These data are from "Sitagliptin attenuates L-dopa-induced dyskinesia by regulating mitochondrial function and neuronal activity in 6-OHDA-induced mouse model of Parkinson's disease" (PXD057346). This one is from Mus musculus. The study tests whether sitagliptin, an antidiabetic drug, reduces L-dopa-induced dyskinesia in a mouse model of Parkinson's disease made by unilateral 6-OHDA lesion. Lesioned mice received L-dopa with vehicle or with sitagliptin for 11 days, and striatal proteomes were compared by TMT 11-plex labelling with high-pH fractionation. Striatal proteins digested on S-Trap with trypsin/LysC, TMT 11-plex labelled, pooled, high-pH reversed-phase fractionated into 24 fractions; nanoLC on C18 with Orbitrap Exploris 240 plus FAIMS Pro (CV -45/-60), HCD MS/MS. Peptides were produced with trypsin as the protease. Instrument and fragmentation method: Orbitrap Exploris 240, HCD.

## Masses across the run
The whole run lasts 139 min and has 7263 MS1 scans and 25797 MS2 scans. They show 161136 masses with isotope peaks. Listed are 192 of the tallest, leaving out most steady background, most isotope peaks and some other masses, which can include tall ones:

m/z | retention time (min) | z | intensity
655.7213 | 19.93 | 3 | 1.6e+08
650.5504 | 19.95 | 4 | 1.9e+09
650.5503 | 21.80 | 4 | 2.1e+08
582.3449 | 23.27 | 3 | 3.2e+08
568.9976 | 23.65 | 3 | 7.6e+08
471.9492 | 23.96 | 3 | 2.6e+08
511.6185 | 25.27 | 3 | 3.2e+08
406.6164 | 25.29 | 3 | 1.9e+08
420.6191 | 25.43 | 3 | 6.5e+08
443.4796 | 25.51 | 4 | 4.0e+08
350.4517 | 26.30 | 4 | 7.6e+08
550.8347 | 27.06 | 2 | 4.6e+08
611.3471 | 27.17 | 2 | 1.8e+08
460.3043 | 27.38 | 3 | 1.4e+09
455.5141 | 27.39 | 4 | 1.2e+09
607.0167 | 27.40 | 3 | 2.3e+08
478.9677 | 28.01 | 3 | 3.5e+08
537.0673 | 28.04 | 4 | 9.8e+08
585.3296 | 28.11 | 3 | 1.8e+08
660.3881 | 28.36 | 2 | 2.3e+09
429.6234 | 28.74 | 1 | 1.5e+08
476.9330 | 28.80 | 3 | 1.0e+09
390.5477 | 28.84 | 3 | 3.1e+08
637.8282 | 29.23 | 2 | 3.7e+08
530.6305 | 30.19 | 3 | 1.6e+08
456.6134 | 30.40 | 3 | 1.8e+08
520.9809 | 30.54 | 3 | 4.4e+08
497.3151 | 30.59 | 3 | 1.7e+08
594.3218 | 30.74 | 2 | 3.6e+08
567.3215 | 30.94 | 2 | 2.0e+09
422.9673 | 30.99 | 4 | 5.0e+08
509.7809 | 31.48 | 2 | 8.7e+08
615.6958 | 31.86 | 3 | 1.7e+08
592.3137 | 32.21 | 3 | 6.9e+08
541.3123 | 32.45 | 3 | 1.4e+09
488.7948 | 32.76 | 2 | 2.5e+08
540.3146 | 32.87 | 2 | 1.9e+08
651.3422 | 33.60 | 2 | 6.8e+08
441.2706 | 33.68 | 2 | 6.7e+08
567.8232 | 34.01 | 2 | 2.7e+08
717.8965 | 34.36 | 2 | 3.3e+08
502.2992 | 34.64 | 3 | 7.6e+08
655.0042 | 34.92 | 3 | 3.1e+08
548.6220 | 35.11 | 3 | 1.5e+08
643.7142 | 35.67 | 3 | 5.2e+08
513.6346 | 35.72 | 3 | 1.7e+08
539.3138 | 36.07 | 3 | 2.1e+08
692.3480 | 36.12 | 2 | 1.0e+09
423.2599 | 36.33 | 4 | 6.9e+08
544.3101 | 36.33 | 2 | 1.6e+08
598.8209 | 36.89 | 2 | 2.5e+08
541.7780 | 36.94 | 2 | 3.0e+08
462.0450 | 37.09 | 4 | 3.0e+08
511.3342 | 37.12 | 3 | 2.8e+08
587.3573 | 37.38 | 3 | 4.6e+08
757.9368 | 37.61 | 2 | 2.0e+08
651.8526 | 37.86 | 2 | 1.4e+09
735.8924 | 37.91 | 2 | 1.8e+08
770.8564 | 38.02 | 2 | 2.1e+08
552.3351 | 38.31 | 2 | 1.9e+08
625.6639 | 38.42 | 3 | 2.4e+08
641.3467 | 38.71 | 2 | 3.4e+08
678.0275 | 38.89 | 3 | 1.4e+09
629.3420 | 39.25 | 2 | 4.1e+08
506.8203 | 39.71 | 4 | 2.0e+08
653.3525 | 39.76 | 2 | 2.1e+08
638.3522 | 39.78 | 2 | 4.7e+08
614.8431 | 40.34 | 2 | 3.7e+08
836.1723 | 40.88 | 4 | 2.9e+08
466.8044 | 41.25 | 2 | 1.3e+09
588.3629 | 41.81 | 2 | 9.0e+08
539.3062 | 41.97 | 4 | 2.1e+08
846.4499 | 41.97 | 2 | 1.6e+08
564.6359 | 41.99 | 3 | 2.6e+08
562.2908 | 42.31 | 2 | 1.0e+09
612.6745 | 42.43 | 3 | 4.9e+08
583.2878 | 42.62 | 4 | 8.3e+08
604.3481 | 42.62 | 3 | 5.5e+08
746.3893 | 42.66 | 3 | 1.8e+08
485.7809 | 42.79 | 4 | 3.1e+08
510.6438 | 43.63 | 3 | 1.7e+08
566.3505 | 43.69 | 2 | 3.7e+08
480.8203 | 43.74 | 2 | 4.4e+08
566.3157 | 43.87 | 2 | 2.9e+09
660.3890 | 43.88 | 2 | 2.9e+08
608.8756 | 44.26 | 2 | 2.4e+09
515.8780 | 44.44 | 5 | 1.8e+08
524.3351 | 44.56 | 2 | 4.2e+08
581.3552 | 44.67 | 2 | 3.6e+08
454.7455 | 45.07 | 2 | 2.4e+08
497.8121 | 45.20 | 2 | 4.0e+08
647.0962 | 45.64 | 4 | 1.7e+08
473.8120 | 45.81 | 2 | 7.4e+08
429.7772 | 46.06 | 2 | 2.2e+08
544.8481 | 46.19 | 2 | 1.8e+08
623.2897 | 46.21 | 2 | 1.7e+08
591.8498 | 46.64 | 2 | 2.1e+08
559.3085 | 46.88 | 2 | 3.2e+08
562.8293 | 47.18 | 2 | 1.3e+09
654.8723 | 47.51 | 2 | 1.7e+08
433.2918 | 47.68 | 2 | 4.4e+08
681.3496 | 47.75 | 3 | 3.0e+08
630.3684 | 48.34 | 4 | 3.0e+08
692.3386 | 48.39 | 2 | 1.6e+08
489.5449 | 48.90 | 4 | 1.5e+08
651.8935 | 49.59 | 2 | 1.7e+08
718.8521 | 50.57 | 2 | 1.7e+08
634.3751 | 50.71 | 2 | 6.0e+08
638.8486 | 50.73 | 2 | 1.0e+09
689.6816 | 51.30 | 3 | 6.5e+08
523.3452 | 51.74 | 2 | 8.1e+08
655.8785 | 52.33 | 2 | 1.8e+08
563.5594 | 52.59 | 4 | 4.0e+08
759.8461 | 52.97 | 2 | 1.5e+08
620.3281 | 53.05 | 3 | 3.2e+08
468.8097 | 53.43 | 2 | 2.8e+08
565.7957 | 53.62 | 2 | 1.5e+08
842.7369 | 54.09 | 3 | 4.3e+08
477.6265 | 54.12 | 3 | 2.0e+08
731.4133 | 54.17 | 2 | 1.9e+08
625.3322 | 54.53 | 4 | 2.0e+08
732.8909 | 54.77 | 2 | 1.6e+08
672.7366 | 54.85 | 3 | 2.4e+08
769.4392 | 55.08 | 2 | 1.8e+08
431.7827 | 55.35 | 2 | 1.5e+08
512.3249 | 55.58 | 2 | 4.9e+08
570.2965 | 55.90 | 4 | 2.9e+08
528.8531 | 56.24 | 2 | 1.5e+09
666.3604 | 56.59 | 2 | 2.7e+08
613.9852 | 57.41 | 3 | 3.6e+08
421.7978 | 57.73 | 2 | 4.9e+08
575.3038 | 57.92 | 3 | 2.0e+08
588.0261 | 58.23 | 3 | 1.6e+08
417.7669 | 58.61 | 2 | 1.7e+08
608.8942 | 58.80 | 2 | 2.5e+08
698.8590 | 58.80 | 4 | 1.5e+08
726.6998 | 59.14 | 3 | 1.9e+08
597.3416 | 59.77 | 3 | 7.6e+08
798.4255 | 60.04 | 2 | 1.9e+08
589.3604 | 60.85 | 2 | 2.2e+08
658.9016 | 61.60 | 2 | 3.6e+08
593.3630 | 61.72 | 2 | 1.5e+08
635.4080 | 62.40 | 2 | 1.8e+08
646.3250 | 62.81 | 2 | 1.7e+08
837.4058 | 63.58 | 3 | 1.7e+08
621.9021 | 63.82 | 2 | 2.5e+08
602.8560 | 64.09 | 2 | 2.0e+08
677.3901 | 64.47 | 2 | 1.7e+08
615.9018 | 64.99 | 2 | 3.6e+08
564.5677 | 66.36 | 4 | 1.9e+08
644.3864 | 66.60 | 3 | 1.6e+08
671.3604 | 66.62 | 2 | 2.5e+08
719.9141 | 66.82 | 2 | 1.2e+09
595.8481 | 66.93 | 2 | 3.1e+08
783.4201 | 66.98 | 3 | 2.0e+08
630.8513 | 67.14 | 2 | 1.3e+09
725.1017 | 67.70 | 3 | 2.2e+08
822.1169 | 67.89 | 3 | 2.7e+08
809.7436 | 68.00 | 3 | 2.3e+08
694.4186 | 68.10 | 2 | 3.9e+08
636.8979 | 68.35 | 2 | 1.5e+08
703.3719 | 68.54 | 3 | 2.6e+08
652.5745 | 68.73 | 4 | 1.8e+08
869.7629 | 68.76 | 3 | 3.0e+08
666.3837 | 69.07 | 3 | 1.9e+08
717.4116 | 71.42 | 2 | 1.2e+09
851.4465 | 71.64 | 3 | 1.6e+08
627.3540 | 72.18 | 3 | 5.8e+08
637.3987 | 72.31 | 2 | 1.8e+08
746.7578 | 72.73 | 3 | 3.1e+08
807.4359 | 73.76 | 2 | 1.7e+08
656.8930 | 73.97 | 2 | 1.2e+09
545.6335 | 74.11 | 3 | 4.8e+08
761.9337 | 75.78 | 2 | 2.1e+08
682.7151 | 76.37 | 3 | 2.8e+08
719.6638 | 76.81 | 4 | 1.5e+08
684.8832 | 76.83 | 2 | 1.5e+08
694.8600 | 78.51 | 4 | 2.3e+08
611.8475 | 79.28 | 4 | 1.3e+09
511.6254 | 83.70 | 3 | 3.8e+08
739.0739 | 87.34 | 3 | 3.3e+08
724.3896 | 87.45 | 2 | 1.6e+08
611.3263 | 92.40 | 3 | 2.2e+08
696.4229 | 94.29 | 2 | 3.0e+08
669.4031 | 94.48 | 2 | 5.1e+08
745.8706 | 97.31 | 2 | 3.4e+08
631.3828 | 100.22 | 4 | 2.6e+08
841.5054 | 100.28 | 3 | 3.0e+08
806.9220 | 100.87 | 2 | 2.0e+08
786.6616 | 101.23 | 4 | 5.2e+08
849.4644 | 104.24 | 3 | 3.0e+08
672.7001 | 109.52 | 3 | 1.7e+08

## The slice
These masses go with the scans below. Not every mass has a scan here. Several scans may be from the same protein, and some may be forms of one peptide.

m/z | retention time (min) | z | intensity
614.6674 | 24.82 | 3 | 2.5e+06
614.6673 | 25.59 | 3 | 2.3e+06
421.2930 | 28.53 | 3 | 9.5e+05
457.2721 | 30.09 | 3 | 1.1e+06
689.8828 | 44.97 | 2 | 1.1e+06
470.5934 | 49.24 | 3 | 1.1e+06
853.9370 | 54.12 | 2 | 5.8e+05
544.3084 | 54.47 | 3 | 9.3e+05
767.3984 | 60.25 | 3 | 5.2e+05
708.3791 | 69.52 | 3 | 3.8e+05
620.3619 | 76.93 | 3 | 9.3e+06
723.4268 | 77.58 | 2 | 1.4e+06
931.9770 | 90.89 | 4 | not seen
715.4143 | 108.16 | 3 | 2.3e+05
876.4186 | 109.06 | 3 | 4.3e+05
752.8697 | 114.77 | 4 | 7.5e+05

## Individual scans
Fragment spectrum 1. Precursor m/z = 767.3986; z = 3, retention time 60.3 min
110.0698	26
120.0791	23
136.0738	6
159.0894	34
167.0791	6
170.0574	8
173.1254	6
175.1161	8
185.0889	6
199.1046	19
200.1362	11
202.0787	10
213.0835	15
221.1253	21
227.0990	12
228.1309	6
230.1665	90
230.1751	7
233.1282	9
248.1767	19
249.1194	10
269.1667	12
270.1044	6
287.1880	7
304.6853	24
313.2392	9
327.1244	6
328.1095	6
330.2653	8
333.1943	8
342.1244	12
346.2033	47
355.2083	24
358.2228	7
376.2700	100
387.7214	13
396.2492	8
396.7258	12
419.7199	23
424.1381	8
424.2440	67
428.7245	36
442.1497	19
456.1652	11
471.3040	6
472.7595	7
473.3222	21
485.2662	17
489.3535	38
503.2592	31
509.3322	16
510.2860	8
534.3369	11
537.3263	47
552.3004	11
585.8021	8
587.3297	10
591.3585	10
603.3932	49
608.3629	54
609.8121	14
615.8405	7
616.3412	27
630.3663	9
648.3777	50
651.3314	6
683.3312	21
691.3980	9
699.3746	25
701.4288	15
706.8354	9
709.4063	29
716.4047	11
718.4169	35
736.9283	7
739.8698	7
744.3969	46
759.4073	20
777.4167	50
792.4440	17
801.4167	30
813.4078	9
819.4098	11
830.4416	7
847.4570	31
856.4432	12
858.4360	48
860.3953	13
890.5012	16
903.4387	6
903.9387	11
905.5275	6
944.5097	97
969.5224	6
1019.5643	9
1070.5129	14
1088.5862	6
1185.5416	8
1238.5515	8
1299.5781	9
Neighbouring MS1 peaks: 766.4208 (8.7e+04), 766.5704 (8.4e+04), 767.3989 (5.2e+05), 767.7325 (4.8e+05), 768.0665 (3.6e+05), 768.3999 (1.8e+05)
Peak assignments: y(1) = 376.2700, y(6) = 944.5097, tag ion = 230.1665, b(2) = 424.2440, b(4) = 608.3629, y(3) = 603.3932, b(5)-H2O^2 = 346.2033, b(3) = 537.3263, y(2) = 489.3535, b(6)^2 = 428.7245, y(4) = 718.4169, imm. W = 159.0894, y(5) = 847.4570, b(5) = 709.4063, imm. H = 110.0698, b(5)^2 = 355.2083, b(4)^2 = 304.6853, b(6)-H2O^2 = 419.7199, int(PE-CO) = 199.1046, b(6)-CH4SO = 792.4440, b(7)^2 = 485.2662, a(3) = 509.3322, int(PED) = 342.1244, b(6) = 856.4432, int(PE) = 227.0990, b(3)^2 = 269.1667, int(PEDN) = 456.1652, int(LN-CO) = 200.1362, int(NS) = 202.0787, b(5)-H2O = 691.3980, b(8)-CH4SO = 1019.5643, a(2) = 396.2492, b(9)^2 = 585.8021, y(6)^2 = 472.7595, b(1) = 287.1880, b(7)-CH4SO = 905.5275, b(7) = 969.5224, int(LN) = 228.1309
Likeliest peptide: [+229.1629]-GHIATM[+15.9949]LNSWPEDNIK[+229.1629]
Estimated probability: 99%
From: NADP-dependent malic enzyme, mitochondrial (Me3, Q8BMF3)

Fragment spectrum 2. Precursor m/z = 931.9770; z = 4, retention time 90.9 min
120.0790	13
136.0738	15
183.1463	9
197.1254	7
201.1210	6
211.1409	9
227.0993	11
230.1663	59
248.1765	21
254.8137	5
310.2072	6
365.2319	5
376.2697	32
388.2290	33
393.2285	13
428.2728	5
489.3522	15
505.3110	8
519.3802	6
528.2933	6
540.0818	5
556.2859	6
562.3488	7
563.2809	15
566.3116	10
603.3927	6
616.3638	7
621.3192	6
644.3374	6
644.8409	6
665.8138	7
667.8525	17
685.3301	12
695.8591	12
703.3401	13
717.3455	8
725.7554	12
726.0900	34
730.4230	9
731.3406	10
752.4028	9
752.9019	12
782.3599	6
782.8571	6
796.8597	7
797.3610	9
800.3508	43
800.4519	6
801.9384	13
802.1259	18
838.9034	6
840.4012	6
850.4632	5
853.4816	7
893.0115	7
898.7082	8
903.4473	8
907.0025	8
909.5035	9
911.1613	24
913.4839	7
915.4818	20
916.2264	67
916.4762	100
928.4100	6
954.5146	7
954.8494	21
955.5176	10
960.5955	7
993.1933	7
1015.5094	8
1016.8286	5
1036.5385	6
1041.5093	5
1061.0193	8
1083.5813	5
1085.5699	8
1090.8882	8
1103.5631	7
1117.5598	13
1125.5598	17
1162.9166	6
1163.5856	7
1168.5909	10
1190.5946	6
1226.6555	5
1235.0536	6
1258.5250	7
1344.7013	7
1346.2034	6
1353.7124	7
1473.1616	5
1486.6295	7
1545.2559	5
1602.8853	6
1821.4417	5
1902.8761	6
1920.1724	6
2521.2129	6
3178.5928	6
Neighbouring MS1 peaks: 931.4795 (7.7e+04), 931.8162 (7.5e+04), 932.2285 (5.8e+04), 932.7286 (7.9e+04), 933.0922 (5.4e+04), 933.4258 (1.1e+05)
Peak assignments: tag ion = 230.1663, b(4) = 800.3508, y(4)^2 = 388.2290, y(1) = 376.2697, imm. Y = 136.0738, b(1) = 393.2285, b(3) = 685.3301, y(7)^2 = 566.3116, y(2) = 505.3110, b(8) = 1258.5250, b(10) = 1486.6295, b(2) = 556.2859, a(2) = 528.2933, b(5) = 928.4100, a(1) = 365.2319, b(21)-NH3^2 = 1545.2559
Likeliest peptide: [+229.1629]-YYEN[+0.9840]QQSDLDK[+229.1629]YIILM[+15.9949]TLQDRNEK[+229.1629]
Estimated probability: 90%
From: NADP-dependent malic enzyme, mitochondrial (Me3, Q8BMF3)

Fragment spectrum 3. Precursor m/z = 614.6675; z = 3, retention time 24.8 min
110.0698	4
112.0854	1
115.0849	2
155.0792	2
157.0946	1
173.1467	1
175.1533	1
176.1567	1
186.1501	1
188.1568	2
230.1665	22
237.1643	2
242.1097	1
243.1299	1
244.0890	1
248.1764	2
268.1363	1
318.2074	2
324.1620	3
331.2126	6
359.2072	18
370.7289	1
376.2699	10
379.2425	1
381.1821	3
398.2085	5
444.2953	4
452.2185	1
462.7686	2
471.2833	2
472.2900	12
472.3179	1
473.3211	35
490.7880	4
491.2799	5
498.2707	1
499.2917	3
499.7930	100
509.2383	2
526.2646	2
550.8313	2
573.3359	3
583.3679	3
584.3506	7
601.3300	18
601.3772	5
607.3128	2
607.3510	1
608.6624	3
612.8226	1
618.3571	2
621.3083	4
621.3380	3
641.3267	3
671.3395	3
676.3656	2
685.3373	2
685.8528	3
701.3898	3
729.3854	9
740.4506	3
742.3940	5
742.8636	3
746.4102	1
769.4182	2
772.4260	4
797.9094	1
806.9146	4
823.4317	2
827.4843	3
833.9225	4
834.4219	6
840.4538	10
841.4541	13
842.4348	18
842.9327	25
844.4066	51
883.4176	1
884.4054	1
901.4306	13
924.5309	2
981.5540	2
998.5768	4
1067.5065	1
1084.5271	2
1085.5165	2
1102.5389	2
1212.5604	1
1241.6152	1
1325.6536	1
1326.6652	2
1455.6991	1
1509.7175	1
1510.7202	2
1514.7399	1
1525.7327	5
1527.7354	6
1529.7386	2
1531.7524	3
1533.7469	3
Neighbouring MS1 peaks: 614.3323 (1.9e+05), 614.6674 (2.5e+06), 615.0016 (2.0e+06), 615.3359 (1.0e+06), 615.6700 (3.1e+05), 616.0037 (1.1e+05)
Peak assignments: y(7)^2 = 499.7930, b(5) = 844.4066, y(2) = 473.3211, tag ion = 230.1665, b(1) = 359.2072, b(3) = 601.3300, b(6) = 901.4306, b(2) = 472.2900, y(1) = 376.2699, b(4) = 729.3854, y(3)-NH3 = 584.3506, a(1) = 331.2126, y(11)^2 = 742.3940, y(3) = 601.3772, int(GPSR) = 398.2085, y(7)-NH3^2 = 491.2799, a(2) = 444.2953, y(7) = 998.5768, y(7)-H2O^2 = 490.7880, b(9)^2 = 621.3083, y(10)^2 = 685.8528, y(3)-H2O = 583.3679, parent-H2O^3 = 608.6624, a(3) = 573.3359, y(5)-NH3 = 827.4843, y(4)-NH3 = 740.4506, a(4) = 701.3898, y(9)^2 = 621.3380, y(7)-NH3 = 981.5540, y(6)^2 = 471.2833, b(10)^2 = 685.3373, int(GP) = 155.0792, y(2)^2 = 237.1643, b(8) = 1085.5165, y(6)-NH3 = 924.5309, y(6)-NH3^2 = 462.7686, int(GPS) = 242.1097, y(4)^2 = 379.2425, b(8)-H2O = 1067.5065, imm. R-NH3 = 112.0854, b(6)-NH3 = 884.4054, y(4)-NH3^2 = 370.7289, b(6)-H2O = 883.4176, y(9)-NH3^2 = 612.8226, b(9) = 1241.6152, int(IE) = 243.1299, int(QN[+0.9840]) = 244.0890
Likeliest peptide: [+229.1629]-EIEQN[+0.9840]GPSRQPK[+229.1629]
Estimated probability: 99%
From: Transmembrane and coiled-coil domains protein 2 (Tmcc2, Q80W04)

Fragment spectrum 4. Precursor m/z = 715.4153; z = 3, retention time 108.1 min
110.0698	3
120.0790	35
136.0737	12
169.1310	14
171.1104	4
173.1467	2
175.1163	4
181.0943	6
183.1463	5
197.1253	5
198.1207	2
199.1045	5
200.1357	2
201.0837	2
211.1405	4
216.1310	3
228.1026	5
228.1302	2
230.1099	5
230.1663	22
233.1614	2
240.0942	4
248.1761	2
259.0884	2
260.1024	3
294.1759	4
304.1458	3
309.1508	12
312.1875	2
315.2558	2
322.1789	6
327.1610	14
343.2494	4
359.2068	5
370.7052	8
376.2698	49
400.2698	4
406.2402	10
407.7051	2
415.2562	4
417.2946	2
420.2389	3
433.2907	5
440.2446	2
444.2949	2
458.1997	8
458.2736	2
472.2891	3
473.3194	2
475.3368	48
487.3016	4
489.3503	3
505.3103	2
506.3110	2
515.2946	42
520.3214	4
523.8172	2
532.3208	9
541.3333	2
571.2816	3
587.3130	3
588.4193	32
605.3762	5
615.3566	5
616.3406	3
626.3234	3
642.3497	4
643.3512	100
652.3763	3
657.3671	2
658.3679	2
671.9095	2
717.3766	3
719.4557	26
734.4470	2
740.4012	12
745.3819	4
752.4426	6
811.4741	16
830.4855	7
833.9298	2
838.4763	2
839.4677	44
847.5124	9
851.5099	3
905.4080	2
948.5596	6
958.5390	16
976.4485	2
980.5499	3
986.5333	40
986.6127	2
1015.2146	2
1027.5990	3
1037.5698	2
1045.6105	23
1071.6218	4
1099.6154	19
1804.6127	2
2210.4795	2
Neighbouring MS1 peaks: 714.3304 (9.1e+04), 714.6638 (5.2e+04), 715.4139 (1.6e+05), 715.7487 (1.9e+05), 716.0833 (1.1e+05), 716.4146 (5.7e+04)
Peak assignments: b(4) = 643.3512, y(1) = 376.2698, y(2) = 475.3368, b(6) = 839.4677, b(3) = 515.2946, b(7) = 986.5333, imm. F = 120.0790, y(3) = 588.4193, y(4) = 719.4557, y(7) = 1045.6105, tag ion = 230.1663, b(8) = 1099.6154, a(7) = 958.5390, a(6) = 811.4741, int(PTQ) = 327.1610, int(PV-CO) = 169.1310, b(5) = 740.4012, int(PTQ-H2O) = 309.1508, y(5) = 847.5124, int(PTQM) = 458.1997, y(5)-NH3 = 830.4855, y(6) = 948.5596, int(PT-H2O) = 181.0943, int(PT) = 199.1045, int(LP-CO) = 183.1463, int(PV) = 197.1253, int(TQ) = 230.1099, a(4) = 615.3566, b(2) = 400.2698, int(PT-CO) = 171.1104, a(3) = 487.3016, int(LPT-H2O) = 294.1759, a(8) = 1071.6218, int(LP) = 211.1405, b(1) = 343.2494, y(7)-H2O = 1027.5990, b(4)-NH3 = 626.3234, int(PTQML) = 571.2816, int(QM) = 260.1024, a(1) = 315.2558, int(LPT) = 312.1875, int(LPTQ) = 440.2446
Likeliest peptide: [+229.1629]-LGDQPVFLPTQMLVK[+229.1629]
Estimated probability: 99%
From: Tyrosine-protein kinase receptor UFO (Axl, Q00993)

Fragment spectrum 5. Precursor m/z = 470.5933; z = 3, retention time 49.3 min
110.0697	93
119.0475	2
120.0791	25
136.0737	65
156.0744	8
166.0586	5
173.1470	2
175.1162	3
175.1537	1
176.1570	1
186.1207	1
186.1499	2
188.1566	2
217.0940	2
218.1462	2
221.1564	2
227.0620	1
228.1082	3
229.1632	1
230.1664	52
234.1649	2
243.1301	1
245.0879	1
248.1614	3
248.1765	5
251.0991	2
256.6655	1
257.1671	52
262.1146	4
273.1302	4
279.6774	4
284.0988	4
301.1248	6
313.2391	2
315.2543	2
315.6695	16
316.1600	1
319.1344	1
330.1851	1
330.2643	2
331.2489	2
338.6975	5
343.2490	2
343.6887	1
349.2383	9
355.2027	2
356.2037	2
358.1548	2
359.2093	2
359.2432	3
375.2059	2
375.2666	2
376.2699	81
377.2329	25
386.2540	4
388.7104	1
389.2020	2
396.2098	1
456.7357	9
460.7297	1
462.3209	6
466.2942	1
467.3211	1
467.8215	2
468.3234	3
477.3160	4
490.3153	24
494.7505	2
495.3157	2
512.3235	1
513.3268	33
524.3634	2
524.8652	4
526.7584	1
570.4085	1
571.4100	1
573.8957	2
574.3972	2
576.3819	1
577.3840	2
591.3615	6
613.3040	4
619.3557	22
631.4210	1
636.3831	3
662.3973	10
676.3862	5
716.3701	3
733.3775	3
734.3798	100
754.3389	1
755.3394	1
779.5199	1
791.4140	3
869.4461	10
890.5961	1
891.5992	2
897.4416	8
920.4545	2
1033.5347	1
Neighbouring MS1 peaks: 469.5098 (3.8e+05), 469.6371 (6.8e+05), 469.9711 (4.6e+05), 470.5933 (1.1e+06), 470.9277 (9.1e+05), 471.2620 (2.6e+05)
Peak assignments: b(4) = 734.3798, imm. H = 110.0697, y(1) = 376.2699, imm. Y = 136.0737, y(2)^2 = 257.1671, tag ion = 230.1664, y(2) = 513.3268, imm. F = 120.0791, b(1) = 377.2329, b(2) = 490.3153, b(3) = 619.3557, a(5) = 869.4461, a(1) = 349.2383, b(5) = 897.4416, a(3) = 591.3615, int(YH) = 301.1248, a(2) = 462.3209, y(3)^2 = 338.6975, y(3) = 676.3862, int(YH-CO) = 273.1302, y(4) = 791.4140, b(4)-H2O = 716.3701, y(1)-NH3 = 359.2432, y(5) = 920.4545, y(2)-H2O = 495.3157, int(LED) = 358.1548, y(3)-NH3^2 = 330.1851, y(4)^2 = 396.2098, int(LE) = 243.1301, y(6) = 1033.5347, y(5)^2 = 460.7297
Likeliest peptide: [+229.1629]-FLEDYHK[+229.1629]
Estimated probability: 99%
From: Tyrosine-protein phosphatase non-receptor type 3 (Ptpn3, A2ALK8)

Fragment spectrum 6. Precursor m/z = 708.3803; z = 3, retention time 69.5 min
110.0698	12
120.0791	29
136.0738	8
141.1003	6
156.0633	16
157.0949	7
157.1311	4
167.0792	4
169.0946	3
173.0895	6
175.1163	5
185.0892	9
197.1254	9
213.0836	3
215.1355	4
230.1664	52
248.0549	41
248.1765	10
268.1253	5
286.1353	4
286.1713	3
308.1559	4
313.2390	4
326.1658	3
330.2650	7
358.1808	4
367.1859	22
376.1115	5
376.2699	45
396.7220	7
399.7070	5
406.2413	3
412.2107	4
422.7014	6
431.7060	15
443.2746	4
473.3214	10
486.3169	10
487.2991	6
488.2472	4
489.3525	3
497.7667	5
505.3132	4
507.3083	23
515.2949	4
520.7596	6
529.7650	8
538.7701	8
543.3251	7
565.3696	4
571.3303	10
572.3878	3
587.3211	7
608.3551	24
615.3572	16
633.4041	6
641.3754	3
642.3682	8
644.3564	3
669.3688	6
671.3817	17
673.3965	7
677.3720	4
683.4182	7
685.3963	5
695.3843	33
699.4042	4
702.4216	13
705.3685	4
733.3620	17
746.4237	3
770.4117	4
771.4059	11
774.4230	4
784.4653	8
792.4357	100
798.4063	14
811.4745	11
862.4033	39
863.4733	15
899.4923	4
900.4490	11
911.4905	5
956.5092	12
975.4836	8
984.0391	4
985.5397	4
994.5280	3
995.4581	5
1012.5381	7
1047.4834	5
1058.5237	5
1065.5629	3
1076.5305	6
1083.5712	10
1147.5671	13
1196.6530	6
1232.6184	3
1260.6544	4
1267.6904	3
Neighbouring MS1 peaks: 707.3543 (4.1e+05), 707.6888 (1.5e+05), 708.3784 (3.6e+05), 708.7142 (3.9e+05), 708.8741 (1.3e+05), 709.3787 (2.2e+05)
Peak assignments: y(5) = 792.4357, tag ion = 230.1664, y(1) = 376.2699, b(4) = 862.4033, y(4) = 695.3843, y(3) = 608.3551, y(2) = 507.3083, b(3)^2 = 367.1859, b(3) = 733.3620, b(4)^2 = 431.7060, y(6) = 863.4733, b(4)-CH4SO = 798.4063, b(7) = 1147.5671, b(7)-CH4SO = 1083.5712, int(PS) = 185.0892, int(IT-H2O) = 197.1254, b(6)^2 = 538.7701, b(5) = 975.4836, b(6)-H2O^2 = 529.7650, int(PS-CO) = 157.0949, y(5)^2 = 396.7220, b(6)-CH4SO = 1012.5381, int(TA) = 173.0895, b(6) = 1076.5305, b(8)-CH4SO = 1196.6530, b(3)-CH4SO = 669.3688, b(4)-H2O^2 = 422.7014, int(AP-CO) = 141.1003, b(5)-CH4SO = 911.4905, b(6)-H2O = 1058.5237, int(PST-H2O) = 268.1253, b(5)^2 = 488.2472, int(PST) = 286.1353, int(IT) = 215.1355, int(PS-H2O) = 167.0792, y(5)-H2O = 774.4230, a(3) = 705.3685, y(8)-H2O^2 = 515.2949, y(4)-H2O = 677.3720, b(3)-H2O^2 = 358.1808, b(8) = 1260.6544, int(AP) = 169.0946, b(9)-CH4SO = 1267.6904, int(ITA) = 286.1713
Likeliest peptide: [+229.1629]-M[+15.9949]QK[+100.0160]EITALAPSTMK[+229.1629]
Estimated probability: 90%
From: Actin, cytoplasmic 2 (Actg1, P63260) (or a close relative)

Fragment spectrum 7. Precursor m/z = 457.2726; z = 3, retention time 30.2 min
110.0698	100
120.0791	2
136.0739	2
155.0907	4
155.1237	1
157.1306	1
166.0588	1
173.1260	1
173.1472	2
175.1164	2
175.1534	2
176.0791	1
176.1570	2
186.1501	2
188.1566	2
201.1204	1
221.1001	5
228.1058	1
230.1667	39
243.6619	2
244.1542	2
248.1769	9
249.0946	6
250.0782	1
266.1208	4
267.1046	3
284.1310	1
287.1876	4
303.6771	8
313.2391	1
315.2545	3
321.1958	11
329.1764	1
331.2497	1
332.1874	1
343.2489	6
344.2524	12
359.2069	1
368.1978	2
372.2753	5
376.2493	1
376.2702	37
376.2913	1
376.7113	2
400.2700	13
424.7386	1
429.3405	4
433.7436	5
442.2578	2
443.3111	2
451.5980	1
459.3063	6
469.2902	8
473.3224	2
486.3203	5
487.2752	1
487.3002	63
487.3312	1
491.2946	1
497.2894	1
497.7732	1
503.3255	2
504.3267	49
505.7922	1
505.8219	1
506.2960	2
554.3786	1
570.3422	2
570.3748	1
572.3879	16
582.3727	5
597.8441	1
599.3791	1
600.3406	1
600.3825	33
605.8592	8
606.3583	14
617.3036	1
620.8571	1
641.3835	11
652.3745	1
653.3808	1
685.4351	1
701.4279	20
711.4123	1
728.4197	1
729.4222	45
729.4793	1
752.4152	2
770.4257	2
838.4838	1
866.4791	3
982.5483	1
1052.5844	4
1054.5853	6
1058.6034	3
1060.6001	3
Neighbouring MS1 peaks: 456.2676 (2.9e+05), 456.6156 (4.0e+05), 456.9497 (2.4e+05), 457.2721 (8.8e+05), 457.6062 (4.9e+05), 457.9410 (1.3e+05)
Peak assignments: imm. H = 110.0698, b(3) = 487.3002, y(2) = 504.3267, b(5) = 729.4222, tag ion = 230.1667, y(1) = 376.2702, b(4) = 600.3825, a(5) = 701.4279, a(4) = 572.3879, b(2) = 400.2700, y(3) = 641.3835, y(3)^2 = 321.1958, b(3)-H2O = 469.2902, a(3) = 459.3063, int(EH-H2O) = 249.0946, b(4)-H2O = 582.3727, a(2) = 372.2753, y(2)-H2O = 486.3203, b(6)^2 = 433.7436, b(1) = 287.1876, int(HQ) = 266.1208, int(EH) = 267.1046, b(6) = 866.4791, y(4) = 770.4257, y(5)^2 = 442.2578, y(4)-H2O = 752.4152, y(4)-H2O^2 = 376.7113, y(2)-NH3^2 = 244.1542, b(5)-H2O = 711.4123, parent-NH3^3 = 451.5980, int(LS-CO) = 173.1260, b(7)^2 = 497.7732, int(LS) = 201.1204, b(6)-H2O^2 = 424.7386, a(6) = 838.4838
Likeliest peptide: [+229.1629]-GLSLEHQK[+229.1629]
Estimated probability: 99%
From: Protein MTSS 2 (Mtss2, Q6P9S0)

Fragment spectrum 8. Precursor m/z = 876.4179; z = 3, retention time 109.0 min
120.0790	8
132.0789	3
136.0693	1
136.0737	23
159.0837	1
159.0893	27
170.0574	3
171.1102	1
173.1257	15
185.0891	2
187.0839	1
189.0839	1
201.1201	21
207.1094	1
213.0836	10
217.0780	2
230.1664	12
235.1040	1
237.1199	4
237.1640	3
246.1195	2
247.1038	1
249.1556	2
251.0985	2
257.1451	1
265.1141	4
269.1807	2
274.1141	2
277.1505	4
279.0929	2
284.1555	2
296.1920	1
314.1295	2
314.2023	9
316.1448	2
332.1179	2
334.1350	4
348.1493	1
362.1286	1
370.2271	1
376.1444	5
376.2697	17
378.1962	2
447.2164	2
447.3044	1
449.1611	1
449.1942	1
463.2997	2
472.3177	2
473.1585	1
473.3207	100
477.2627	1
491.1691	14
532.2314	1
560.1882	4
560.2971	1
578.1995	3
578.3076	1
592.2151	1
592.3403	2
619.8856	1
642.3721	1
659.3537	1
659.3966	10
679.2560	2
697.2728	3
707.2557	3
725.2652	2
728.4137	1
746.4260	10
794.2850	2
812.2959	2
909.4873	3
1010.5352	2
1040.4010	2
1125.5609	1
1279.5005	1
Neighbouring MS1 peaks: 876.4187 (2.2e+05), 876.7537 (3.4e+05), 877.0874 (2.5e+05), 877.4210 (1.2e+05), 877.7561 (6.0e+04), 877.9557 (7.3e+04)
Peak assignments: y(2) = 473.3207, imm. W = 159.0893, imm. Y = 136.0737, b(2) = 201.1201, y(1) = 376.2697, a(2) = 173.1257, int(PDYD) = 491.1691, tag ion = 230.1664, int(PD) = 213.0836, y(4) = 746.4260, y(3) = 659.3966, b(3) = 314.2023, imm. F = 120.0790, int(PDY) = 376.1444, int(YT) = 265.1141, int(YT-CO) = 237.1199, int(IY) = 277.1505, int(PDYDS) = 578.1995, y(5) = 909.4873, y(2)^2 = 237.1640, int(IY-CO) = 249.1556, int(DT) = 217.0780, int(DY) = 279.0929, y(6) = 1010.5352, int(PD-CO) = 185.0891, int(TPD) = 314.1295, int(YS) = 251.0985, int(SW) = 274.1141, int(SLD) = 316.1448, int(PDYDSF) = 725.2652, int(SW-CO) = 246.1195, int(IYT) = 378.1962, b(5) = 578.3076, int(DT-CO) = 189.0839, y(7) = 1125.5609, b(4) = 477.2627, int(SF-CO) = 207.1094, y(3)-NH3 = 642.3721, b(3)-H2O = 296.1920, int(SF) = 235.1040, y(4)-H2O = 728.4137, int(YT-H2O) = 247.1038, b(5)-H2O = 560.2971
Likeliest peptide: SLIYTPDYDSFSLDTYSWPK[+229.1629]
Estimated probability: 99%
From: NADP-dependent malic enzyme, mitochondrial (Me3, Q8BMF3)

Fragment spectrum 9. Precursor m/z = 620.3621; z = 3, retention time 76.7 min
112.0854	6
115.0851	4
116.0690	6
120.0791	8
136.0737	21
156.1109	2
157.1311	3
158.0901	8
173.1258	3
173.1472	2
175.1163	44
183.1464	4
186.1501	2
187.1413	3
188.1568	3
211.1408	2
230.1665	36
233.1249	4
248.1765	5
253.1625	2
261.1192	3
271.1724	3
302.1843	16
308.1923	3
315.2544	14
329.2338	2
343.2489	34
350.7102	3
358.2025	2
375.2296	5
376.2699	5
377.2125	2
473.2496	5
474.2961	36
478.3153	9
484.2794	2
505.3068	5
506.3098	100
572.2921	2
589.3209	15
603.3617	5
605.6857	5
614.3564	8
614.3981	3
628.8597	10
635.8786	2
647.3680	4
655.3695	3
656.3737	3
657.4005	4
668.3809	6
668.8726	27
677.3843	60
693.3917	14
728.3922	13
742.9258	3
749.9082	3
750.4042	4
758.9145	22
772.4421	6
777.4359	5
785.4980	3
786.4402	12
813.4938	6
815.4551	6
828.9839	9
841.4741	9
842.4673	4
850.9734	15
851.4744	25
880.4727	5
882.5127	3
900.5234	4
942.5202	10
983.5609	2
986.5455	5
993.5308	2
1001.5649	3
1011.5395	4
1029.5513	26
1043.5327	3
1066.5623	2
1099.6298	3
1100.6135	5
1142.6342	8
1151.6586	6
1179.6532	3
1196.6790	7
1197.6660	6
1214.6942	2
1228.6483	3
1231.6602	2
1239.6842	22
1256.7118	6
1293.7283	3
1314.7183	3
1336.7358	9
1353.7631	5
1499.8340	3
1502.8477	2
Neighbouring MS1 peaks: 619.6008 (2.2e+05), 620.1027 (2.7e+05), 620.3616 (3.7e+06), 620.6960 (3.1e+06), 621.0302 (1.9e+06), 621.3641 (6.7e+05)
Peak assignments: b(2) = 506.3098, y(12)^2 = 677.3843, y(1) = 175.1163, tag ion = 230.1665, y(4) = 474.2961, b(1) = 343.2489, y(12)-NH3^2 = 668.8726, y(9)-NH3 = 1029.5513, y(13)^2 = 758.9145, y(11)-NH3 = 1239.6842, imm. Y = 136.0737, y(5) = 589.3209, a(1) = 315.2544, b(10)^2 = 693.3917, y(6)-NH3 = 728.3922, b(12)^2 = 786.4402, y(11)^2 = 628.8597, y(8)-NH3 = 942.5202, y(7)-NH3 = 841.4741, y(12)-NH3 = 1336.7358, a(2) = 478.3153, parent-H2O^3 = 614.3564, y(10)-NH3 = 1142.6342, y(1)-NH3 = 158.0901, b(5) = 813.4938, y(11) = 1256.7118, imm. R-NH3 = 112.0854, y(12)-H2O^2 = 668.3809, b(12)-H2O^2 = 777.4359, b(3) = 603.3617, y(12) = 1353.7631, y(3) = 375.2296, int(PL-CO) = 183.1464, int(YP-CO) = 233.1249, y(13)-NH3^2 = 750.4042, b(6) = 900.5234, y(2)-NH3 = 271.1724, b(6)-H2O = 882.5127, b(7) = 1001.5649, b(11)^2 = 742.9258, a(5) = 785.4980, y(13)-H2O^2 = 749.9082, int(YP) = 261.1192, int(PPL) = 308.1923, y(3)-NH3 = 358.2025, b(7)-H2O = 983.5609, int(IRDV) = 484.2794, b(9)^2 = 635.8786, int(PL) = 211.1408, y(5)-NH3 = 572.2921
Likeliest peptide: [+229.1629]-LYPPLSTIRDVSLR
Estimated probability: 99%
From: NADP-dependent malic enzyme, mitochondrial (Me3, Q8BMF3)

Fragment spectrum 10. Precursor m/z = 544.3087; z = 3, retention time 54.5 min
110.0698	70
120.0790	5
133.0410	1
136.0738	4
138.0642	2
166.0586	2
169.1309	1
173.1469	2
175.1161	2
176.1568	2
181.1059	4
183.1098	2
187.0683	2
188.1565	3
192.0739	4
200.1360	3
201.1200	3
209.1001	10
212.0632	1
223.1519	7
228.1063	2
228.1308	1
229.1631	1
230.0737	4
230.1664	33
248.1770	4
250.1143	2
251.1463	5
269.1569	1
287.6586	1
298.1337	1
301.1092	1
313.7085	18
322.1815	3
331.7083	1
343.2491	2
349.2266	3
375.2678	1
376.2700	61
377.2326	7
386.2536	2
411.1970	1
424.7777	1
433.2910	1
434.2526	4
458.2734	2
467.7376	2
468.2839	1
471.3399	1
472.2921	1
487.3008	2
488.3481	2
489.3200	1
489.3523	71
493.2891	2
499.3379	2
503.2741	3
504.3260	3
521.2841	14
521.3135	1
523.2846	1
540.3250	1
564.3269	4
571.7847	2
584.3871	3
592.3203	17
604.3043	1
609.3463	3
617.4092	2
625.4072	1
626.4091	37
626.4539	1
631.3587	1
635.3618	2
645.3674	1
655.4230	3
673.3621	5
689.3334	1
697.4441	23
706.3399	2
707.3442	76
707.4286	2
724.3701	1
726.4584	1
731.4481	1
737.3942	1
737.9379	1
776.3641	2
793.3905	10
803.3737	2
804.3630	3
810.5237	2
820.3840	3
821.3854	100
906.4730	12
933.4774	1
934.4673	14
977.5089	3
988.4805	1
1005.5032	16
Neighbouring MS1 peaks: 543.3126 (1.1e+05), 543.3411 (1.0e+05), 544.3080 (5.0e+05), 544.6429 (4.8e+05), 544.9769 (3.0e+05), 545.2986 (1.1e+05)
Peak assignments: b(6) = 821.3854, b(5) = 707.3442, y(2) = 489.3523, imm. H = 110.0698, y(1) = 376.2700, y(3) = 626.4091, tag ion = 230.1664, y(4) = 697.4441, y(3)^2 = 313.7085, b(4) = 592.3203, b(8) = 1005.5032, b(3) = 521.2841, b(7) = 934.4673, a(7) = 906.4730, a(6) = 793.3905, int(AH) = 209.1001, int(HL-CO) = 223.1519, b(1) = 377.2326, imm. F = 120.0790, int(HL) = 251.1463, int(AH-CO) = 181.1059, a(4) = 564.3269, int(DN) = 230.0737, b(2) = 434.2526, a(8) = 977.5089, b(3)-H2O = 503.2741, int(NI-CO) = 200.1360, int(IAH) = 322.1815, y(4)^2 = 349.2266, b(6)-NH3 = 804.3630, a(3) = 493.2891, int(AD) = 187.0683, b(6)-H2O = 803.3737, b(9)^2 = 571.7847, y(5) = 810.5237, int(ADN) = 301.1092, int(NI) = 228.1308, b(8)-NH3 = 988.4805, y(2)-H2O = 471.3399, b(5)-H2O = 689.3334
Likeliest peptide: [+229.1629]-FGSADNIAHLK[+229.1629]
Estimated probability: 99%
From: Transmembrane and coiled-coil domains protein 2 (Tmcc2, Q80W04) (or a close relative)

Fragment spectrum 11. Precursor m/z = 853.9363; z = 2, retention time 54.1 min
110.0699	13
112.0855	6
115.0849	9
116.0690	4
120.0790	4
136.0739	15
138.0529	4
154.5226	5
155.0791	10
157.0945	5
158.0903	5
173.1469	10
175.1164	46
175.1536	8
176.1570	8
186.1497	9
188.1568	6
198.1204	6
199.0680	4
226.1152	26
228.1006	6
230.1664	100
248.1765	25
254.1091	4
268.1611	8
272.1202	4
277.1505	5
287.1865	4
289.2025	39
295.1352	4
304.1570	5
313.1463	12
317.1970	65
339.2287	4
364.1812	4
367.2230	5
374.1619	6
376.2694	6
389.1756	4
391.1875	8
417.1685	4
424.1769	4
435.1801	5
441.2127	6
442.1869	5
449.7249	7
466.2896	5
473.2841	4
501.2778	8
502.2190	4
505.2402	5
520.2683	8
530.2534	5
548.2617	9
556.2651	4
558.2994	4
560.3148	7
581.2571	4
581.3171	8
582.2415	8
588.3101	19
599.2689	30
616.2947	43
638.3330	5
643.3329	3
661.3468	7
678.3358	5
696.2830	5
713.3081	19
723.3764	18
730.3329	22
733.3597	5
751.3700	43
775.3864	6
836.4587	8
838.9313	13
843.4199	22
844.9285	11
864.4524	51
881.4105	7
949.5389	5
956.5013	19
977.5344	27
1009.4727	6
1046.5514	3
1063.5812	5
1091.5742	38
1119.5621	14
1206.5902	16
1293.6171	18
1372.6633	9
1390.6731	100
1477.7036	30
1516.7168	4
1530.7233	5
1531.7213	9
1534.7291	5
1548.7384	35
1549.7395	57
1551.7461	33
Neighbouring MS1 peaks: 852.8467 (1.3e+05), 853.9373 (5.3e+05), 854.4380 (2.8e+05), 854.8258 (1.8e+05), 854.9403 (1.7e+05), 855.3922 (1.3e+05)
Peak assignments: y(12) = 1390.6731, tag ion = 230.1664, b(1) = 317.1970, b(6) = 864.4524, y(1) = 175.1164, y(5) = 616.2947, b(5) = 751.3700, a(1) = 289.2025, b(8) = 1091.5742, y(5)-NH3 = 599.2689, b(7) = 977.5344, int(PQ) = 226.1152, y(7) = 843.4199, y(6) = 730.3329, y(8) = 956.5013, b(4) = 588.3101, y(6)-NH3 = 713.3081, y(11) = 1293.6171, a(5) = 723.3764, y(10) = 1206.5902, imm. Y = 136.0739, y(9) = 1119.5621, int(PQS) = 313.1463, parent-H2O^2 = 844.9285, int(PSSYL) = 548.2617, y(12)-H2O = 1372.6633, y(3) = 391.1875, a(6) = 836.4587, b(3) = 501.2778, int(PSSYLL) = 661.3468, a(4) = 560.3148, imm. R-NH3 = 112.0855, y(3)-NH3 = 374.1619, int(PQ-CO) = 198.1204, b(5)-H2O = 733.3597, int(PSSY) = 435.1801, a(8) = 1063.5812, a(7) = 949.5389, y(1)-NH3 = 158.0903, int(YL) = 277.1505, y(2) = 304.1570, int(PQSE) = 442.1869, int(SYL) = 364.1812, a(3) = 473.2841, int(PSS) = 272.1202, y(4)-NH3 = 502.2190, int(PSS-H2O) = 254.1091, int(PQS-H2O) = 295.1352
Likeliest peptide: [+229.1629]-SPSSYLLNPQSER
Estimated probability: 99%
From: Neutral ceramidase (Asah2, Q9JHE3)

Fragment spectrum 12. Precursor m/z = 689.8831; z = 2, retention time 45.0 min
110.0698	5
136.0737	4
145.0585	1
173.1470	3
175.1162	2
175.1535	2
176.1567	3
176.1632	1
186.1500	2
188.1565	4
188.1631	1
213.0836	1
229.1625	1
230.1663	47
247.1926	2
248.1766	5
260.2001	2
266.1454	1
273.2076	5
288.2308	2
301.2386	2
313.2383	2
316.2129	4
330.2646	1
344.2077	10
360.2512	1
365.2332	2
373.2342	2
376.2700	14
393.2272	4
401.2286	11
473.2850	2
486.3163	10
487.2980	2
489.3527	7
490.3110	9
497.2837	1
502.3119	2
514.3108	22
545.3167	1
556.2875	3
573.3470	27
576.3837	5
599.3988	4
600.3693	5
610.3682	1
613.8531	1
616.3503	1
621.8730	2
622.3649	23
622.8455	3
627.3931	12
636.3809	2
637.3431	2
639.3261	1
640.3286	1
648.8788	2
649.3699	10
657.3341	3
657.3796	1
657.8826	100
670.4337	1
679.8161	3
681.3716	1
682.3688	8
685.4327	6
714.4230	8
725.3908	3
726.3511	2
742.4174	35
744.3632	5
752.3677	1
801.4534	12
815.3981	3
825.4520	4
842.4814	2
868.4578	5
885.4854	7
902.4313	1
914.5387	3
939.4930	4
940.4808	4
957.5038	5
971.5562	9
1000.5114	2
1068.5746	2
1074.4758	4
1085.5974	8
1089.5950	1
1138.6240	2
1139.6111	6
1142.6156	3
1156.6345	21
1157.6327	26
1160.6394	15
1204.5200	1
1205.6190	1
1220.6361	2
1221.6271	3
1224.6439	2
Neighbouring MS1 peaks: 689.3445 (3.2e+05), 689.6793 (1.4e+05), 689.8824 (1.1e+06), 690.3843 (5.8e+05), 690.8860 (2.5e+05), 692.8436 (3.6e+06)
Peak assignments: parent-CH4SO^2 = 657.8826, tag ion = 230.1663, b(5) = 742.4174, y(3)-CH4SO = 573.3470, b(3) = 514.3108, y(1) = 376.2700, b(4) = 627.3931, y(5)-CH4SO = 801.4534, b(2) = 401.2286, a(3) = 486.3163, b(1) = 344.2077, y(2) = 490.3110, y(7)-CH4SO = 971.5562, a(5) = 714.4230, b(6)-CH4SO = 825.4520, b(7)-CH4SO = 939.4930, a(1) = 316.2129, a(4) = 599.3988, y(6)-CH4SO = 914.5387, b(5)-NH3 = 725.3908, a(2) = 373.2342, y(3) = 637.3431, y(2)-NH3 = 473.2850, y(4) = 752.3677, parent-NH3^2 = 681.3716, b(4)-NH3 = 610.3682, b(3)-NH3 = 497.2837
Likeliest peptide: [+229.1629]-NGLLDM[+15.9949]NK[+229.1629]
Estimated probability: 99%
From: ERI1 exoribonuclease 3 (Eri3, Q8C460)

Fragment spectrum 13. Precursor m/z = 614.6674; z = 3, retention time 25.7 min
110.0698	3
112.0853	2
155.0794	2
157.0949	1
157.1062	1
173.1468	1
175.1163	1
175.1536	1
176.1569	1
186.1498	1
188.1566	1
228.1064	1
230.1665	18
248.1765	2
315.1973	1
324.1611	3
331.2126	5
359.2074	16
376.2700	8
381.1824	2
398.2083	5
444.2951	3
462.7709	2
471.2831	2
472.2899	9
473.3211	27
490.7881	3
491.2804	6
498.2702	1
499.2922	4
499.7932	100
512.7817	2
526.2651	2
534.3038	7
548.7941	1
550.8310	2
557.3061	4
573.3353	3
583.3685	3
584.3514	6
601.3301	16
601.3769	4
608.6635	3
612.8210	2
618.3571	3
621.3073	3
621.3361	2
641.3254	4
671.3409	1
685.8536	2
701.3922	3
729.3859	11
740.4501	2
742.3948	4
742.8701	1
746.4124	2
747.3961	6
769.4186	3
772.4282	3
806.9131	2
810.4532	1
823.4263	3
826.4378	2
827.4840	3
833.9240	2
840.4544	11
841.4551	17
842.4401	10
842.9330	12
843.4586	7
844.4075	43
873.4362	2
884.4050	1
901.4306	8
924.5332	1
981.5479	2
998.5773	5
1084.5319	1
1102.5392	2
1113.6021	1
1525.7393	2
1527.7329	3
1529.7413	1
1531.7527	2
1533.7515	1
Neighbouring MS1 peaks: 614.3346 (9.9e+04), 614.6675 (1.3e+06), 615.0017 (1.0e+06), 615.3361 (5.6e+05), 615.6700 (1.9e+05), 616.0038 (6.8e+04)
Same precursor as scan 3. Shared peaks include that scan's y(2), y(3), y(6)^2, y(7), y(7)^2, y(9)^2, y(10)^2 and y(11)^2.
Peak assignments: y(7)^2 = 499.7932, b(5) = 844.4075, y(2) = 473.3211, tag ion = 230.1665, b(3) = 601.3301, b(1) = 359.2074, b(4) = 729.3859, b(2) = 472.2899, y(1) = 376.2700, b(6) = 901.4306, y(7)-NH3^2 = 491.2804, y(3)-NH3 = 584.3514, a(1) = 331.2126, y(7) = 998.5773, int(GPSR) = 398.2083, y(8)^2 = 557.3061, y(3) = 601.3769, y(11)^2 = 742.3948, a(4) = 701.3922, a(3) = 573.3353, parent-H2O^3 = 608.6635, a(2) = 444.2951, y(5)-NH3 = 827.4840, y(7)-H2O^2 = 490.7881, b(9)^2 = 621.3073, y(3)-H2O = 583.3685, y(9)^2 = 621.3361, y(4)-NH3 = 740.4501, y(6)^2 = 471.2831, imm. R-NH3 = 112.0853, a(6) = 873.4362, y(9)-NH3^2 = 612.8210, y(6)-NH3^2 = 462.7709, y(7)-NH3 = 981.5479, int(GP) = 155.0794, y(10)^2 = 685.8536, b(6)-NH3 = 884.4050, y(6)-NH3 = 924.5332, y(8)-NH3^2 = 548.7941, y(8) = 1113.6021
Likeliest peptide: [+229.1629]-EIEQN[+0.9840]GPSRQPK[+229.1629]
Estimated probability: 99%
From: Transmembrane and coiled-coil domains protein 2 (Tmcc2, Q80W04)

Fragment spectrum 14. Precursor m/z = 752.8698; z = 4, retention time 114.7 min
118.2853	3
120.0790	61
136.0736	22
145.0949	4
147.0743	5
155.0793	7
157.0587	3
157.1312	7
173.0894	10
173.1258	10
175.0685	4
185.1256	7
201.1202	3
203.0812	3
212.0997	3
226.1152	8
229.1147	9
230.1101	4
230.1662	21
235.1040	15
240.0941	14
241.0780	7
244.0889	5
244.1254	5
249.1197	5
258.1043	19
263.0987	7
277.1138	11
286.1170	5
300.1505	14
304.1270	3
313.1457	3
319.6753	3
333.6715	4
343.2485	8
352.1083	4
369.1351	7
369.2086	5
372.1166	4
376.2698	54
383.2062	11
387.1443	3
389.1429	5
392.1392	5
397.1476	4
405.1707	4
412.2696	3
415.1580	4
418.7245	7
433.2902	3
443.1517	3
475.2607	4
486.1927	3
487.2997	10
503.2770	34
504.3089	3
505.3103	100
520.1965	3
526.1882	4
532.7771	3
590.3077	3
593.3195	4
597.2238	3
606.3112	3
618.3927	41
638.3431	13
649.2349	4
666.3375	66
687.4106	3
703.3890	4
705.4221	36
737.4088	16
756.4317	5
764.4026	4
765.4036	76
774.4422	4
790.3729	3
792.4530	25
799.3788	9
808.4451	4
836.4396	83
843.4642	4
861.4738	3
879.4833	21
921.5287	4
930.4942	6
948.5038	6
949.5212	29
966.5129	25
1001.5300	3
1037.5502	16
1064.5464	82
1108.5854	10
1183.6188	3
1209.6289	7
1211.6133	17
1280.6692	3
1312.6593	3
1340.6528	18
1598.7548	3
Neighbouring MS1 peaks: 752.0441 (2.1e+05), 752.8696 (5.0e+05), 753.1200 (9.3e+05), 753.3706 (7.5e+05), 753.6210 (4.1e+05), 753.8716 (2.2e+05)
Peak assignments: y(2) = 505.3103, b(5) = 836.4396, b(7) = 1064.5464, b(4) = 765.4036, b(3) = 666.3375, imm. F = 120.0790, y(1) = 376.2698, y(3) = 618.3927, y(4) = 705.4221, b(2) = 503.2770, b(6) = 949.5212, y(5) = 792.4530, y(7) = 966.5129, imm. Y = 136.0736, y(6) = 879.4833, tag ion = 230.1662, int(EQ) = 258.1043, b(9) = 1340.6528, b(8) = 1211.6133, y(8) = 1037.5502, a(4) = 737.4088, int(DF-CO) = 235.1040, int(ALD) = 300.1505, int(EQ-H2O) = 240.0941, a(3) = 638.3431, int(FE) = 277.1138, y(9) = 1108.5854, int(AT) = 173.0894, y(2)-H2O = 487.2997, int(SL-CO) = 173.1258, int(LD) = 229.1147, int(ATA-H2O) = 226.1152, b(1) = 343.2485, int(AT-H2O) = 155.0793, int(DF) = 263.0987, int(EQE-H2O) = 369.1351, int(AL-CO) = 157.1312, int(AL) = 185.1256, y(10) = 1209.6289, y(7)-H2O = 948.5038, int(DFE) = 392.1392, int(QEM) = 389.1429, int(MAT-H2O) = 286.1170, int(ATA) = 244.1254, int(SS-CO) = 147.0743, int(FE-CO) = 249.1197, int(SS) = 175.0685, a(5) = 808.4451, int(AT-CO) = 145.0949, int(AAS) = 230.1101, y(5)-H2O = 774.4422, a(6) = 921.5287, int(FEQ) = 405.1707, y(4)-H2O = 687.4106, y(11) = 1280.6692, int(SS-H2O) = 157.0587, int(SL) = 201.1202, int(AAS-H2O) = 212.0997, int(DFEQ) = 520.1965, int(EQE) = 387.1443, y(6)-H2O = 861.4738, int(MAT) = 304.1270, a(8) = 1183.6188, a(9) = 1312.6593, int(MA) = 203.0812
Likeliest peptide: [+229.1629]-LC[+57.0215]YVALDFEQEMATAASSSSLEK[+229.1629]
Estimated probability: 99%
From: Actin, cytoplasmic 2 (Actg1, P63260) (or a close relative)

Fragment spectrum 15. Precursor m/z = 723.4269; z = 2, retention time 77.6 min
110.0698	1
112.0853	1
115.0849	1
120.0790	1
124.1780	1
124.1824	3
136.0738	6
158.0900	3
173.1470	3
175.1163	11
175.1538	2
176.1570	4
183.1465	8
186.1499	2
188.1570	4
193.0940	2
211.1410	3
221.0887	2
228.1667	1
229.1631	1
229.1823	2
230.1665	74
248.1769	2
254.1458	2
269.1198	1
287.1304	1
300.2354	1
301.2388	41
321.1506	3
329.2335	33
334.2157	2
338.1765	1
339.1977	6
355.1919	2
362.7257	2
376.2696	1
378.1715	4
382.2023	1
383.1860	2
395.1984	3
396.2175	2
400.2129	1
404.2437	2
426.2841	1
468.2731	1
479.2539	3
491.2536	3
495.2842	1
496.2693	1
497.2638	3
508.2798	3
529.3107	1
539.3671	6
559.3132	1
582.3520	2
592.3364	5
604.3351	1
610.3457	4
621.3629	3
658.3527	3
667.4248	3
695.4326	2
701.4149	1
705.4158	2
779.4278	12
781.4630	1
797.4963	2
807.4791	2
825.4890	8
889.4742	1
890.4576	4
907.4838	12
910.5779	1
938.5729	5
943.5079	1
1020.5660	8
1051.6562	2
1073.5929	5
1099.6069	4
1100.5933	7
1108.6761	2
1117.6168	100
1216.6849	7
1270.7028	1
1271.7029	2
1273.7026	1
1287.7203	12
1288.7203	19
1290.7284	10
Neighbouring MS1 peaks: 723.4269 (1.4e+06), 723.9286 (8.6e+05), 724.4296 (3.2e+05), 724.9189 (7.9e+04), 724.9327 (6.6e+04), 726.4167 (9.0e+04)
Peak assignments: y(10) = 1117.6168, tag ion = 230.1665, a(1) = 301.2388, b(1) = 329.2335, y(8) = 907.4838, y(7) = 779.4278, y(1) = 175.1163, b(6) = 825.4890, int(PL-CO) = 183.1465, y(9) = 1020.5660, y(10)-NH3 = 1100.5933, int(PLQ) = 339.1977, imm. Y = 136.0738, b(3) = 539.3671, b(7) = 938.5729, y(8)-NH3 = 890.4576, y(10)-H2O = 1099.6069, int(PLQGTL) = 610.3457, y(3)-NH3 = 378.1715, y(1)-NH3 = 158.0900, y(4) = 508.2798, int(PL) = 211.1410, y(3) = 395.1984, y(4)-NH3 = 491.2536, b(4) = 667.4248, int(PLQGT) = 497.2638, y(5) = 621.3629, y(2)-NH3 = 321.1506, b(9) = 1108.6761, int(GY-CO) = 193.0940, b(6)-H2O = 807.4791, a(6) = 797.4963, b(8) = 1051.6562, int(PLQG) = 396.2175, int(GY) = 221.0887, int(QGT) = 287.1304, b(2) = 426.2841, int(QGT-H2O) = 269.1198, y(2) = 338.1765, a(7) = 910.5779, y(8)-H2O = 889.4742, y(10)^2 = 559.3132, imm. R-NH3 = 112.0853, int(LQGT) = 400.2129, y(5)-NH3 = 604.3351
Likeliest peptide: [+229.1629]-VPLQGTLLGYR
Estimated probability: 99%
From: Tyrosine-protein kinase receptor UFO (Axl, Q00993)

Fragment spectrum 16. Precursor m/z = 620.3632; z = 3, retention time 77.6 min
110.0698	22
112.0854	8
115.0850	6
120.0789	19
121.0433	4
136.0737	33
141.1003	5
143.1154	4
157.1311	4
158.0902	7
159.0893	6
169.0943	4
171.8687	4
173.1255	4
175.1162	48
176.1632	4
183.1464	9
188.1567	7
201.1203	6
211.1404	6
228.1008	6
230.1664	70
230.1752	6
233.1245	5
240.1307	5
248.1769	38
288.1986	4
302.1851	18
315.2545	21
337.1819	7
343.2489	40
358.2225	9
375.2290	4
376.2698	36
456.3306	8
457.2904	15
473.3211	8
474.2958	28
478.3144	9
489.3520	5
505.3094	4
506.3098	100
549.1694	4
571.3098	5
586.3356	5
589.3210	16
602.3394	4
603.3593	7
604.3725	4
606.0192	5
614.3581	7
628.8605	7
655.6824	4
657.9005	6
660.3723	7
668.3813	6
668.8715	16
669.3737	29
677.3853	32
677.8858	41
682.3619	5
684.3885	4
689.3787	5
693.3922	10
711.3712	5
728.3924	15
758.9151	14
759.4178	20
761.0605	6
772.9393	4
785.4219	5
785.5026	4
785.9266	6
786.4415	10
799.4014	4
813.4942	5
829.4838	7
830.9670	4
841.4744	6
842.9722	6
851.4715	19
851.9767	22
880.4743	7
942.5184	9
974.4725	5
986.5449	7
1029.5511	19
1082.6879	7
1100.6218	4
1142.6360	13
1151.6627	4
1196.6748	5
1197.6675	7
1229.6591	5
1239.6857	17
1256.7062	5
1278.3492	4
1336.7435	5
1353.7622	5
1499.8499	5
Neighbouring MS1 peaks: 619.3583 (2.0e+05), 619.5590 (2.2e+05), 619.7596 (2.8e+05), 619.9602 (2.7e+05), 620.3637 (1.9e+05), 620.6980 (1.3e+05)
Same precursor as scan 9. Shared peaks include that scan's y(3), y(4), y(5), y(11), y(11)^2, y(12), y(12)^2 and y(13)^2.
Peak assignments: b(2) = 506.3098, tag ion = 230.1664, y(1) = 175.1162, y(12)^2 M+1 = 677.8858, b(1) = 343.2489, imm. Y = 136.0737, y(12)^2 = 677.3853, y(4) = 474.2958, a(1) = 315.2545, y(13)^2 M+1 = 759.4178, y(9)-NH3 = 1029.5511, y(11)-NH3 = 1239.6857, y(5) = 589.3210, y(12)-NH3^2 = 668.8715, y(6)-NH3 = 728.3924, y(13)^2 = 758.9151, y(10)-NH3 = 1142.6360, b(12)^2 = 786.4415, b(10)^2 = 693.3922, a(2) = 478.3144, int(PL-CO) = 183.1464, y(8)-NH3 = 942.5184, imm. R-NH3 = 112.0854, y(11)^2 = 628.8605, y(1)-NH3 = 158.0902, b(3) = 603.3593, parent-H2O^3 = 614.3581, int(LS) = 201.1203, y(12)-H2O^2 = 668.3813, y(7)-NH3 = 841.4744, int(PL) = 211.1404, y(12) = 1353.7622, b(5) = 813.4942, y(12)-NH3 = 1336.7435, y(5)-H2O = 571.3098, y(11) = 1256.7062, int(LS-CO) = 173.1255, b(10)-H2O^2 = 684.3885, a(5) = 785.5026, y(3) = 375.2290, y(2) = 288.1986
Likeliest peptide: [+229.1629]-LYPPLSTIRDVSLR
Estimated probability: 99%
From: NADP-dependent malic enzyme, mitochondrial (Me3, Q8BMF3)

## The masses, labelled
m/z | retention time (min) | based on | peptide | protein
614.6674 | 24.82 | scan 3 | [+229.1629]-EIEQN[+0.9840]GPSRQPK[+229.1629] | Tmcc2
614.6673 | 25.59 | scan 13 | [+229.1629]-EIEQN[+0.9840]GPSRQPK[+229.1629] | Tmcc2
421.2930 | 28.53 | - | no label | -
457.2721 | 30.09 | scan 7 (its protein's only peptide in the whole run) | [+229.1629]-GLSLEHQK[+229.1629] | Mtss2 (rests on one peptide)
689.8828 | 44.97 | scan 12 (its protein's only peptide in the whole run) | [+229.1629]-NGLLDM[+15.9949]NK[+229.1629] | Eri3 (rests on one peptide)
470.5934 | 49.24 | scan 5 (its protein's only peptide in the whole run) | [+229.1629]-FLEDYHK[+229.1629] | Ptpn3 (rests on one peptide)
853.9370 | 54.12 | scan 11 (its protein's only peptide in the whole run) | [+229.1629]-SPSSYLLNPQSER | Asah2 (rests on one peptide)
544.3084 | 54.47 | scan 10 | [+229.1629]-FGSADNIAHLK[+229.1629] | Tmcc2 (or a close relative)
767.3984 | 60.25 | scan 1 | [+229.1629]-GHIATM[+15.9949]LNSWPEDNIK[+229.1629] | Me3
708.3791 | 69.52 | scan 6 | [+229.1629]-M[+15.9949]QK[+100.0160]EITALAPSTMK[+229.1629] | Actg1 (or a close relative)
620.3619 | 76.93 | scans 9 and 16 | [+229.1629]-LYPPLSTIRDVSLR | Me3
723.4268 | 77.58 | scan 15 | [+229.1629]-VPLQGTLLGYR | Axl
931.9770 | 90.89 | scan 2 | [+229.1629]-YYEN[+0.9840]QQSDLDK[+229.1629]YIILM[+15.9949]TLQDRNEK[+229.1629] | Me3
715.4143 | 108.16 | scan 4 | [+229.1629]-LGDQPVFLPTQMLVK[+229.1629] | Axl
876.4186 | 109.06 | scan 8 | SLIYTPDYDSFSLDTYSWPK[+229.1629] | Me3
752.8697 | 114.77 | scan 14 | [+229.1629]-LC[+57.0215]YVALDFEQEMATAASSSSLEK[+229.1629] | Actg1 (or a close relative)

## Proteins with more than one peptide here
- Scans 1, 2, 8, 9 and 16: 4 peptides of NADP-dependent malic enzyme, mitochondrial (Me3, Q8BMF3). These scans cover residues 96-119, 166-181, 534-547 and 577-596 of its 604 residues.
- Scans 3, 10 and 13: 2 peptides of Transmembrane and coiled-coil domains protein 2 (Tmcc2, Q80W04). These scans cover residues 360-371 and 433-443 of its 706 residues. 1 of the peptides could also come from a close relative.
- Scans 4 and 15: 2 peptides of Tyrosine-protein kinase receptor UFO (Axl, Q00993). These scans cover residues 352-362 and 631-645 of its 888 residues.
- Scans 6 and 14: 2 peptides of Actin, cytoplasmic 2 (Actg1, P63260). These scans cover residues 216-238 and 313-326 of its 375 residues. Each could also come from a close relative.